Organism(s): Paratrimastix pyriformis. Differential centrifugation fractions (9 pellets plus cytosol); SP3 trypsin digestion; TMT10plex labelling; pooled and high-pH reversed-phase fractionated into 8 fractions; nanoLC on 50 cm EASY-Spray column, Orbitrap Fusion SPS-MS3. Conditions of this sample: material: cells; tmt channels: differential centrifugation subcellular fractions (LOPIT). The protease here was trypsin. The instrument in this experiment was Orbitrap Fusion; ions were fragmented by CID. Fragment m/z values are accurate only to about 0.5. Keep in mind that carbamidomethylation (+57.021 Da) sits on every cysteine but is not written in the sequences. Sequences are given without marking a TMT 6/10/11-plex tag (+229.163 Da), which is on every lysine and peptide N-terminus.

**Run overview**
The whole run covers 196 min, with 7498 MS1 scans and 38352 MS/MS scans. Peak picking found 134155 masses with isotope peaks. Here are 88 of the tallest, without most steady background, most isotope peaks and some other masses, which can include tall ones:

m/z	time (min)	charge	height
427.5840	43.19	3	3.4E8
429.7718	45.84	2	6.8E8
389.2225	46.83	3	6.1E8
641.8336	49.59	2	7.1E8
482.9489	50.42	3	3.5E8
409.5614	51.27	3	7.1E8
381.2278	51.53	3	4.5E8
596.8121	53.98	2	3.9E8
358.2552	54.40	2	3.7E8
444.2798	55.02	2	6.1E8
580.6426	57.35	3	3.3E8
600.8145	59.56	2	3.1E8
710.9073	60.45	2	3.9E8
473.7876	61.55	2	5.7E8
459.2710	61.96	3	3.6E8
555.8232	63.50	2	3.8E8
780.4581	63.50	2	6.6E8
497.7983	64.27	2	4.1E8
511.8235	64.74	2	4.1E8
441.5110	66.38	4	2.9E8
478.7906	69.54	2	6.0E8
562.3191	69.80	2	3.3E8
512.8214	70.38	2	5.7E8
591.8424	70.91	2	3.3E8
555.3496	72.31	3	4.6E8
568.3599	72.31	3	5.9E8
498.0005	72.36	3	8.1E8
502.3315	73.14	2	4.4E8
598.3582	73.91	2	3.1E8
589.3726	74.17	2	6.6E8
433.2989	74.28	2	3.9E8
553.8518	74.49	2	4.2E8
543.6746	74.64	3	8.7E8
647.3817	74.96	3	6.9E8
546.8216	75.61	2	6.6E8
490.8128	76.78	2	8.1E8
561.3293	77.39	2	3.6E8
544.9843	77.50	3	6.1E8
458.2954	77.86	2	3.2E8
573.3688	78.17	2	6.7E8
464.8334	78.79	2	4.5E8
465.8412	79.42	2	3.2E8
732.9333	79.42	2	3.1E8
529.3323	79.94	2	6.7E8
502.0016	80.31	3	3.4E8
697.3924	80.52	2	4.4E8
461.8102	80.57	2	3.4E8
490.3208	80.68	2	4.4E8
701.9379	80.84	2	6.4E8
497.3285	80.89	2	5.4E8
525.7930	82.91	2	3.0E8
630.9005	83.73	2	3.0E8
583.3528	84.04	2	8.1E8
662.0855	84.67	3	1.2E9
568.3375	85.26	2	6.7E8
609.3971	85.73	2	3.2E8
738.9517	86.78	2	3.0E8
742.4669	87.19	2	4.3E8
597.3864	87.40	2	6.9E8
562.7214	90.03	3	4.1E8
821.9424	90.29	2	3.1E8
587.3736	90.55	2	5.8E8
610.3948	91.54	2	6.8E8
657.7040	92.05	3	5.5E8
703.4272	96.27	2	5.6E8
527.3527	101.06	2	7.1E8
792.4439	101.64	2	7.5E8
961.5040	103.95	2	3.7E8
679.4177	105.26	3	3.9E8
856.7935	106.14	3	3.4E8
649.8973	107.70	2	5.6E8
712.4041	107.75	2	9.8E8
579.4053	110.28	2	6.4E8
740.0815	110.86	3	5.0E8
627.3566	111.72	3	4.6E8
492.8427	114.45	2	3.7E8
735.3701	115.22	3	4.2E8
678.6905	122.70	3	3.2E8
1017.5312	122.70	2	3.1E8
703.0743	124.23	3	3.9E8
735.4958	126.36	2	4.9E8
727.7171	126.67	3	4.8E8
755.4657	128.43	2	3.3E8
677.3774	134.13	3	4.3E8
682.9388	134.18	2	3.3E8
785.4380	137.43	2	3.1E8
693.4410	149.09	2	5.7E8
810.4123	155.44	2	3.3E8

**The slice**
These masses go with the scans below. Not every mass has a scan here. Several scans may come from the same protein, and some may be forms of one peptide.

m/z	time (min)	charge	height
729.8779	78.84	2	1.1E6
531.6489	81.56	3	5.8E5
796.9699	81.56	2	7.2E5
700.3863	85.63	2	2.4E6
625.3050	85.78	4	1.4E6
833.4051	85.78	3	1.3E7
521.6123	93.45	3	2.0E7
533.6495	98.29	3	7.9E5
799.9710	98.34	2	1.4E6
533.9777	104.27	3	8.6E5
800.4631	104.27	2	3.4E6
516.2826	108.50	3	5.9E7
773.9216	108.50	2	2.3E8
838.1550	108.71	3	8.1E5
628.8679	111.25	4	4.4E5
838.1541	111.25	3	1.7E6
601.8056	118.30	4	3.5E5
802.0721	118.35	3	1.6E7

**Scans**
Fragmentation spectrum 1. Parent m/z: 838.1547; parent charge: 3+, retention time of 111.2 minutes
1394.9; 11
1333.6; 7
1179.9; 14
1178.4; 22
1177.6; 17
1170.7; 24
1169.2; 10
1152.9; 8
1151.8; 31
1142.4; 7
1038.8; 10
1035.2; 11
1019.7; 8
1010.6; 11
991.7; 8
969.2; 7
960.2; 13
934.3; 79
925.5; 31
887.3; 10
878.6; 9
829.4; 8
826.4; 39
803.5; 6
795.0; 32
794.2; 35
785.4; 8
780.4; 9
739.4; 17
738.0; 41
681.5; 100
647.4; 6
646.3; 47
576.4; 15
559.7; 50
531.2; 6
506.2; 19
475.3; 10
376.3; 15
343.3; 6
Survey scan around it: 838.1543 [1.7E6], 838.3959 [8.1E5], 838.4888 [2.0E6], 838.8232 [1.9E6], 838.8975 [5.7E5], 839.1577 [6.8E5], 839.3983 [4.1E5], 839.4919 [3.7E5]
Interpretation: TISN[Deamidated]KDQDLIVSYTVK (prob. 0.98)
Source protein: Calnexin 1 (PAPYR_8154, A0ABQ8UFE8)
Ions assigned: y1+ at 376.3; y2+ at 475.3; b3+ at 531.2; b6++ at 559.7; y3+ or y8++ at 576.4; b4+ at 646.3; b4+ isotope at 647.4; b8++ at 681.5; b9++ at 738.0; y4+ at 739.4; b10-H2O++ at 785.4; b10++ at 794.2; y5+ at 826.4; b12-H2O++ at 878.6; b12++ at 887.3; y6+ at 925.5; y12++ at 934.3; b13-H2O++ at 960.2; b13++ at 969.2; y13++ at 991.7; b14-H2O++ at 1010.6; b14++ at 1019.7; y14++ at 1035.2; y7+ at 1038.8; y8+ at 1151.8; y8+ isotope at 1152.9; y10+ at 1394.9

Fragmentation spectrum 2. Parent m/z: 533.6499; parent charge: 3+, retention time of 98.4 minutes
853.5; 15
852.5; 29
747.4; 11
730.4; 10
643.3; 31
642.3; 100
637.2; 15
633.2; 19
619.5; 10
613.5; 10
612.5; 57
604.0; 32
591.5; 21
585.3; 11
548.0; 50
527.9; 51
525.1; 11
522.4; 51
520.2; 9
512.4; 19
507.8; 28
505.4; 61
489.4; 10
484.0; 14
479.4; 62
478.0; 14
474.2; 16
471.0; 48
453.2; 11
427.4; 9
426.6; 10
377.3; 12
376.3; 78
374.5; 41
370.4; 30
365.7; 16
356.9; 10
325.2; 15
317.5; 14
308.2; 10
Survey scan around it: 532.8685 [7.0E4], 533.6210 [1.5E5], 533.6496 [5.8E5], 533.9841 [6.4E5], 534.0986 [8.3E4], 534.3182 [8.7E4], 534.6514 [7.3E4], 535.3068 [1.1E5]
Interpretation: LMPAPLNQEK (prob. 0.99)
Source protein: Calnexin 1 (PAPYR_8154, A0ABQ8UFE8)
Ions assigned: b5++ at 370.4; y4++ at 374.5; y1+ at 376.3; y1+ isotope at 377.3; b6++ at 426.6; b2+ at 474.2; y6++ at 479.4; b7++ at 484.0; y2+ at 505.4; prec-H2O+++ at 527.9; b8++ at 548.0; b9++ at 612.5; y3+ at 633.2; b4+ at 642.3; b4+ isotope at 643.3; y4-NH3+ at 730.4; y4+ at 747.4; b6+ at 852.5; b6+ isotope at 853.5

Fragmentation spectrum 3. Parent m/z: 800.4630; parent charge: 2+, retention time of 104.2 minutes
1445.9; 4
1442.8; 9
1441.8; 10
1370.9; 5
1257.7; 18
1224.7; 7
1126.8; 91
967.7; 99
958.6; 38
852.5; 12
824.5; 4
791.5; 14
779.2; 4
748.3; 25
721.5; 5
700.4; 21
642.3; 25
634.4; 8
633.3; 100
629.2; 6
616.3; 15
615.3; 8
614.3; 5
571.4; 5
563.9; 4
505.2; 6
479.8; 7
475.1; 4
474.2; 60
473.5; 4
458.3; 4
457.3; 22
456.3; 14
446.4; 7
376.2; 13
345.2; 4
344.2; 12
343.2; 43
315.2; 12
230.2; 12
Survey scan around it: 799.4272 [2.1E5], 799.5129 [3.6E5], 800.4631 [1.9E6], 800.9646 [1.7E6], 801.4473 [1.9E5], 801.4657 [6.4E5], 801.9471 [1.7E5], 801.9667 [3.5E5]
Against scan 2, this peptide measures about 0.98 Da heavier. Recurring here: scan 2's b2+, b4+, b6+, y1+, y2+, y3+ and y6++.
Interpretation: LMPAPLN[Deamidated]QEK (prob. 0.99)
Source protein: Calnexin 1 (PAPYR_8154, A0ABQ8UFE8)
Ions assigned: a1+ at 315.2; b1+ at 343.2; y1+ at 376.2; a2+ at 446.4; b2-H2O+ at 456.3; b2+ at 474.2; b2+ isotope at 475.1; y6++ at 479.8; y2+ at 505.2; y8++ at 563.9; b3+ at 571.4; a4+ at 614.3; y3-H2O+ at 615.3; y3-NH3+ at 616.3; y9++ at 629.2; y3+ at 633.3; y3+ isotope at 634.4; b4+ at 642.3; b5-H2O+ at 721.5; y4+ at 748.3; prec-H2O++ at 791.5; a6+ at 824.5; b6+ at 852.5; y6+ at 958.6; b7+ at 967.7; y8+ at 1126.8; b9+ at 1224.7; y9+ at 1257.7

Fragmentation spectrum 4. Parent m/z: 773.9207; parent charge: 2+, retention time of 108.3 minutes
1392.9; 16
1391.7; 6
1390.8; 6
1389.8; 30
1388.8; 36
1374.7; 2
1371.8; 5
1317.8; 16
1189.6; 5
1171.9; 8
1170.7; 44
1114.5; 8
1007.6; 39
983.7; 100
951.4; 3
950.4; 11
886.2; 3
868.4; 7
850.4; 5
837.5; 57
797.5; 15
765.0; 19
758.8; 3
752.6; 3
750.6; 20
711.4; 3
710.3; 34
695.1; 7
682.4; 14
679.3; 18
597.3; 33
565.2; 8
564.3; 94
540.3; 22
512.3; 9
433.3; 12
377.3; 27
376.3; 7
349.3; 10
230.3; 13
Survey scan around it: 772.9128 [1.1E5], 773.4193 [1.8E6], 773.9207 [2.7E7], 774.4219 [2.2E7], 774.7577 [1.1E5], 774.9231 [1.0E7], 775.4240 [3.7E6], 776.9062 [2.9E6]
Interpretation: FYGISADMGK (prob. 0.99)
Source protein: Calnexin 1 (PAPYR_8154, A0ABQ8UFE8)
Ions assigned: a1+ at 349.3; y1+ at 376.3; b1+ at 377.3; y2+ at 433.3; a2+ at 512.3; b2+ at 540.3; y3+ at 564.3; y3+ isotope at 565.2; b3+ at 597.3; y4+ at 679.3; a4+ at 682.4; b4+ at 710.3; b4+ isotope at 711.4; y5+ at 750.6; prec-H2O++ at 765.0; b5+ at 797.5; y6+ at 837.5; b6-H2O+ at 850.4; b6+ at 868.4; y7+ at 950.4; y7+ isotope at 951.4; b7+ at 983.7; y8+ at 1007.6; b8+ at 1114.5; y9+ at 1170.7

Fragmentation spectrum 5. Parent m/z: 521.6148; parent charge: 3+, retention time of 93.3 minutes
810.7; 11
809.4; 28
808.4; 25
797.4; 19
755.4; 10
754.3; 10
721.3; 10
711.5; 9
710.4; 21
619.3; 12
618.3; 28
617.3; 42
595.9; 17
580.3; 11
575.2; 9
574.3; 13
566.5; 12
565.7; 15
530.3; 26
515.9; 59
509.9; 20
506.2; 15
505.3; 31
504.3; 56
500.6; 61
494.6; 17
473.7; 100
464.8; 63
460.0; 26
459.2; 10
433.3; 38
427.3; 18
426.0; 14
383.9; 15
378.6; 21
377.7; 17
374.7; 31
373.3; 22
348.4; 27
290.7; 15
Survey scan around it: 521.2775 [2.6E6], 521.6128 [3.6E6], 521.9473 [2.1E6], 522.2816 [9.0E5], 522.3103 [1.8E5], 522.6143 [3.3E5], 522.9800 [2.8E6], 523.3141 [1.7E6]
Against scan 4, the neutral mass is about 16.00 Da heavier. Recurring here: scan 4's b4+, b5+ and y2+. Shifted by that mass: scan 4's y3+ to 580.3.
Interpretation: FYGISADM[Oxidation]GK (prob. 0.98)
Source protein: Calnexin 1 (PAPYR_8154, A0ABQ8UFE8)
Ions assigned: y5++ at 383.9; b6-H2O++ at 426.0; y6++ at 427.3; y2+ at 433.3; prec-H2O+++ at 515.9; b8++ at 565.7; y3+ at 580.3; b4+ at 710.4; b4+ isotope at 711.5; b5+ at 797.4

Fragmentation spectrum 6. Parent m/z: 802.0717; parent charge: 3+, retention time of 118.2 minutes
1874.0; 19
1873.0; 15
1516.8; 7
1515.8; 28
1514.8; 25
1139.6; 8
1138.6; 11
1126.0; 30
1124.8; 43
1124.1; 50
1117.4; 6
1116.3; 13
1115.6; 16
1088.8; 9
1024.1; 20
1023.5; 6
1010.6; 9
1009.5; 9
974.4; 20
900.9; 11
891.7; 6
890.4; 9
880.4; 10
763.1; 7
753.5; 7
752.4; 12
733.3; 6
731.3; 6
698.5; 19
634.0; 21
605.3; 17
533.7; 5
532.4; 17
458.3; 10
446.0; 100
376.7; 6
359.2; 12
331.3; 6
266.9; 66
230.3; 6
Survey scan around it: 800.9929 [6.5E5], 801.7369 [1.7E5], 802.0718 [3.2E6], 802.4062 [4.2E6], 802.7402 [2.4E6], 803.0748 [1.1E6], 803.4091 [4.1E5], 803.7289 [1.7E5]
Interpretation: EVFFQEEFNDGWDKR (prob. 0.99)
Source protein: Calnexin 1 (PAPYR_8154, A0ABQ8UFE8)
Ions assigned: y2++ at 266.9; a1+ at 331.3; b1+ at 359.2; b4++ at 376.7; y5++ at 446.0; b2+ at 458.3; y2+ at 532.4; b3+ at 605.3; y8++ at 634.0; y9++ at 698.5; b4+ at 752.4; b4+ isotope at 753.5; y10++ at 763.1; b5+ at 880.4; y5+ at 890.4; y12++ at 900.9; y13++ at 974.4; b6+ at 1009.5; y14++ at 1023.5; b14++ at 1115.6; b7+ at 1138.6; b7+ isotope at 1139.6; b10+ at 1514.8; b10+ isotope at 1515.8; b13+ at 1873.0; b13+ isotope at 1874.0

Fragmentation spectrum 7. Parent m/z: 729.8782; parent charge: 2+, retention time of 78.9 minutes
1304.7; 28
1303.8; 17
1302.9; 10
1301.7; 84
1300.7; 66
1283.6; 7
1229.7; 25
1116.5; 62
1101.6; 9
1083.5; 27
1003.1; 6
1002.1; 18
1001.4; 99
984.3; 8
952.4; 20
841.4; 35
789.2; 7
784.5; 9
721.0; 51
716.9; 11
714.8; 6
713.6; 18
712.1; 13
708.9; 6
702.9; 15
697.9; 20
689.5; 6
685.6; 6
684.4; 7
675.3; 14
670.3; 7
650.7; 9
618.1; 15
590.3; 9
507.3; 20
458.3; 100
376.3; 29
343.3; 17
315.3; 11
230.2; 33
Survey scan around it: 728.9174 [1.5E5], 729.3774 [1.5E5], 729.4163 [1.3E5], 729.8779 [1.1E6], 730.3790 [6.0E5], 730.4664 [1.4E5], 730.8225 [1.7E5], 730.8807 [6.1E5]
Interpretation: IDCGGGYMK (prob. 0.99)
Source protein: Calnexin 1 (PAPYR_8154, A0ABQ8UFE8)
Ions assigned: a1+ at 315.3; b1+ at 343.3; y1+ at 376.3; b2+ at 458.3; y2+ at 507.3; a3+ at 590.3; y3+ at 670.3; b4+ at 675.3; prec-H2O++ at 721.0; y5+ at 784.5; b6+ at 789.2; y6+ at 841.4; b7+ at 952.4; y7+ at 1001.4; b8+ at 1083.5; y8+ at 1116.5

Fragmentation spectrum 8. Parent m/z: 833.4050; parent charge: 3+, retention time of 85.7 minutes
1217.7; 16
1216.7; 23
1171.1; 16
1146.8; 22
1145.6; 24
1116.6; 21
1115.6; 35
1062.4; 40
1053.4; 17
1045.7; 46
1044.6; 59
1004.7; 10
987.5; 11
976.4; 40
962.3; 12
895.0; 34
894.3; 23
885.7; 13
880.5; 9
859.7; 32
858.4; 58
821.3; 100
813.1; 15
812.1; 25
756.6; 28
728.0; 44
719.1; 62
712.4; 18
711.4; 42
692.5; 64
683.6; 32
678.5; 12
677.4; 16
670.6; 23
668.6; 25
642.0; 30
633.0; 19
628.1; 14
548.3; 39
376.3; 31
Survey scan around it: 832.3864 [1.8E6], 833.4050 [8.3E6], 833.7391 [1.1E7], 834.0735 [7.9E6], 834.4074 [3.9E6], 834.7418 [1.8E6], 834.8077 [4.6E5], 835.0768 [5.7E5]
Interpretation: GEQQGEWTHTAGEFYGDK (prob. 0.99)
Source protein: Calnexin 1 (PAPYR_8154, A0ABQ8UFE8)
Ions assigned: y1+ at 376.3; y3+ at 548.3; b9-H2O++ at 633.0; b9++ at 642.0; y10-H2O++ at 668.6; y10++ at 677.4; b10-H2O++ at 683.6; b10++ at 692.5; y4+ at 711.4; b11-H2O++ or y11-H2O++ at 719.1; y11++ or b11++ at 728.0; b12++ at 756.6; b13-H2O++ or y12-H2O++ at 812.1; y12++ or b13++ at 821.3; b6+ or y5+ at 858.4; y13++ or b14-H2O++ at 885.7; b14++ at 894.3; b15++ at 976.4; y6+ at 987.5; b16++ at 1004.7; y7+ or b7+ at 1044.6; b17++ at 1062.4; y8+ at 1115.6; y8+ isotope at 1116.6; b8+ at 1145.6; y9+ at 1216.7; y9+ isotope at 1217.7

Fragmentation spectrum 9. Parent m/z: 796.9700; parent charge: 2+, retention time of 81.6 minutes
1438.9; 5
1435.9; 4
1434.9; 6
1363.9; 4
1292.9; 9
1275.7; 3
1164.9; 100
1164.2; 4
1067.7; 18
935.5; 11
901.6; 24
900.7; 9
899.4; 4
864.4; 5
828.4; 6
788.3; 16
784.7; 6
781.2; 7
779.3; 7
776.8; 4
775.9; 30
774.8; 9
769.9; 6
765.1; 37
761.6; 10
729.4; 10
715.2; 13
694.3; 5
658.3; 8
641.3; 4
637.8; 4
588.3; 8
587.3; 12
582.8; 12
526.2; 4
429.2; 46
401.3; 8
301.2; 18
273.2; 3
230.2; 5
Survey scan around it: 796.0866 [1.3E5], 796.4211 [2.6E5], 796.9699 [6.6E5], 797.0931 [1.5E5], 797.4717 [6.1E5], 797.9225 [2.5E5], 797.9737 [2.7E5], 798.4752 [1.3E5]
Interpretation: AQPPAAVAPTLATR (prob. 0.99)
Source protein: Protein YIPF (PAPYR_2559, A0ABQ8UPL1)
Ions assigned: a1+ at 273.2; b1+ at 301.2; a2+ at 401.3; b2+ at 429.2; b3+ at 526.2; y12++ at 582.8; y13-H2O++ at 637.8; y6-NH3+ at 641.3; y6+ at 658.3; b5+ at 694.3; y7+ at 729.4; b6+ at 765.1; prec-H2O++ at 788.3; y8+ at 828.4; b7+ at 864.4; y9+ at 899.4; b8+ at 935.5; y11+ at 1067.7; y12+ at 1164.9; y13-NH3+ at 1275.7; y13+ at 1292.9

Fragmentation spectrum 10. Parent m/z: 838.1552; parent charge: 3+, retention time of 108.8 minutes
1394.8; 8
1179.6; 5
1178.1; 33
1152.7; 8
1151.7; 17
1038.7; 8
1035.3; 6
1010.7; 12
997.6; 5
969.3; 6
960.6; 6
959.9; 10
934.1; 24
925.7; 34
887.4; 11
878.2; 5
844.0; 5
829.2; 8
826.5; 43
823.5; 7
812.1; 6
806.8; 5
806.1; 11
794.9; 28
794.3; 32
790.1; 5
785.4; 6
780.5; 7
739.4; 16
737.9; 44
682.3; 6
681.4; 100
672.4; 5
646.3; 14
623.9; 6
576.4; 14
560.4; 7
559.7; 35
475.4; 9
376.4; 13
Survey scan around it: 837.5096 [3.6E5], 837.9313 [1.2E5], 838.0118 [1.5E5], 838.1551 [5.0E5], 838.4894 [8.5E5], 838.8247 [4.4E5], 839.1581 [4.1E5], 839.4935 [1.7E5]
The same precursor as scan 1, but 2 min earlier. Shared peaks include that scan's y4+, y5+, y6+, y7+, y8+, y10+, y12++ and y14++.
Interpretation: TISN[Deamidated]KDQDLIVSYTVK (prob. 0.98)
Source protein: Calnexin 1 (PAPYR_8154, A0ABQ8UFE8)
Ions assigned: y1+ at 376.4; y2+ at 475.4; b6++ at 559.7; y3+ at 576.4; b7++ at 623.9; b4+ at 646.3; b8-H2O++ at 672.4; b8++ at 681.4; b9++ at 737.9; y4+ at 739.4; b10++ at 794.3; y5+ at 826.5; b11++ at 844.0; b12++ at 887.4; y6+ at 925.7; y12++ at 934.1; b13-H2O++ at 959.9; b13++ at 969.3; b14-H2O++ at 1010.7; y14++ at 1035.3; y7+ at 1038.7; y8+ at 1151.7; y8+ isotope at 1152.7; y10+ at 1394.8

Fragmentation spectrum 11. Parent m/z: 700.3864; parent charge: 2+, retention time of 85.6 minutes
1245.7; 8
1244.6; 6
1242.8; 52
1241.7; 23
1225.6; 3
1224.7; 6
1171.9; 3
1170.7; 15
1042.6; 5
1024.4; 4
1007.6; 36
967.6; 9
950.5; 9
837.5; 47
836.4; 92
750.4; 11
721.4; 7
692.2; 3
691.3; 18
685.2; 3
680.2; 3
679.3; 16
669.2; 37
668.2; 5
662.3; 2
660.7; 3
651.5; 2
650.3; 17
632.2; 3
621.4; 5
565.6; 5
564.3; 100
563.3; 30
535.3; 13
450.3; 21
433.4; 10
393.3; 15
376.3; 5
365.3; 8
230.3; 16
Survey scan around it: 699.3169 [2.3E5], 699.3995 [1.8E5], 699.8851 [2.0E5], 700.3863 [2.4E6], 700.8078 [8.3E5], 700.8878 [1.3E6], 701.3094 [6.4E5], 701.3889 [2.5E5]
Relative to scan 4, this peptide measures about 147.07 Da lighter. Shared peaks include scan 4's y1+, y2+, y3+, y4+, y5+, y7+ and y8+. Shifted by that mass: scan 4's b2+ to 393.3 (b1+ here), b3+ to 450.3 (b2+ here), b4+ to 563.3 (b3+ here), b5+ to 650.3 (b4+ here), b6+ to 721.4 (b5+ here).
Interpretation: YGISADMGK (prob. 0.99)
Source protein: Calnexin 1 (PAPYR_8154, A0ABQ8UFE8)
Ions assigned: a1+ at 365.3; y1+ at 376.3; b1+ at 393.3; y2+ at 433.4; b2+ at 450.3; a3+ at 535.3; b3+ at 563.3; y3+ at 564.3; b4+ at 650.3; b4+ isotope at 651.5; y4-NH3+ at 662.3; y4+ at 679.3; y4+ isotope at 680.2; prec-H2O++ at 691.3; b5+ at 721.4; y5+ at 750.4; b6+ at 836.4; y7+ at 950.5; b7+ at 967.6; y8+ at 1007.6; b8+ at 1024.4

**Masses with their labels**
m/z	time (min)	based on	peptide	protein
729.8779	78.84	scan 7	IDCGGGYMK	Calnexin 1 (A0ABQ8UFE8)
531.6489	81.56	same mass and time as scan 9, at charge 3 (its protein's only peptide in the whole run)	AQPPAAVAPTLATR	Protein YIPF (A0ABQ8UPL1) (rests on one peptide)
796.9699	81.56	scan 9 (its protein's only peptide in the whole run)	AQPPAAVAPTLATR	Protein YIPF (A0ABQ8UPL1) (rests on one peptide)
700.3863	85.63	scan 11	YGISADMGK	Calnexin 1 (A0ABQ8UFE8)
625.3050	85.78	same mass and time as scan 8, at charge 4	GEQQGEWTHTAGEFYGDK	Calnexin 1 (A0ABQ8UFE8)
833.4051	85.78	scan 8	GEQQGEWTHTAGEFYGDK	Calnexin 1 (A0ABQ8UFE8)
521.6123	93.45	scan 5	FYGISADM[Oxidation]GK	Calnexin 1 (A0ABQ8UFE8)
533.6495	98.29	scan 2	LMPAPLNQEK	Calnexin 1 (A0ABQ8UFE8)
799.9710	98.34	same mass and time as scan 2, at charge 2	LMPAPLNQEK	Calnexin 1 (A0ABQ8UFE8)
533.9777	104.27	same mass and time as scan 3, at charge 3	LMPAPLN[Deamidated]QEK	Calnexin 1 (A0ABQ8UFE8)
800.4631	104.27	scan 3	LMPAPLN[Deamidated]QEK	Calnexin 1 (A0ABQ8UFE8)
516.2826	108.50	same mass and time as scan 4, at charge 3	FYGISADMGK	Calnexin 1 (A0ABQ8UFE8)
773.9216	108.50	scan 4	FYGISADMGK	Calnexin 1 (A0ABQ8UFE8)
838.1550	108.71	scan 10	TISN[Deamidated]KDQDLIVSYTVK	Calnexin 1 (A0ABQ8UFE8)
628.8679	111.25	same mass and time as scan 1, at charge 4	TISN[Deamidated]KDQDLIVSYTVK	Calnexin 1 (A0ABQ8UFE8)
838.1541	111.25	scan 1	TISN[Deamidated]KDQDLIVSYTVK	Calnexin 1 (A0ABQ8UFE8)
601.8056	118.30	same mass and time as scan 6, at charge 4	EVFFQEEFNDGWDKR	Calnexin 1 (A0ABQ8UFE8)
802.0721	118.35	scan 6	EVFFQEEFNDGWDKR	Calnexin 1 (A0ABQ8UFE8)

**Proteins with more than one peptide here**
- Scans 1, 2, 3, 4, 5, 6, 7, 8, 10 and 11: 7 peptides of Calnexin 1 (PAPYR_8154, A0ABQ8UFE8). These scans cover residues 59-73, 81-98, 112-137 and 142-160 of its 877 residues.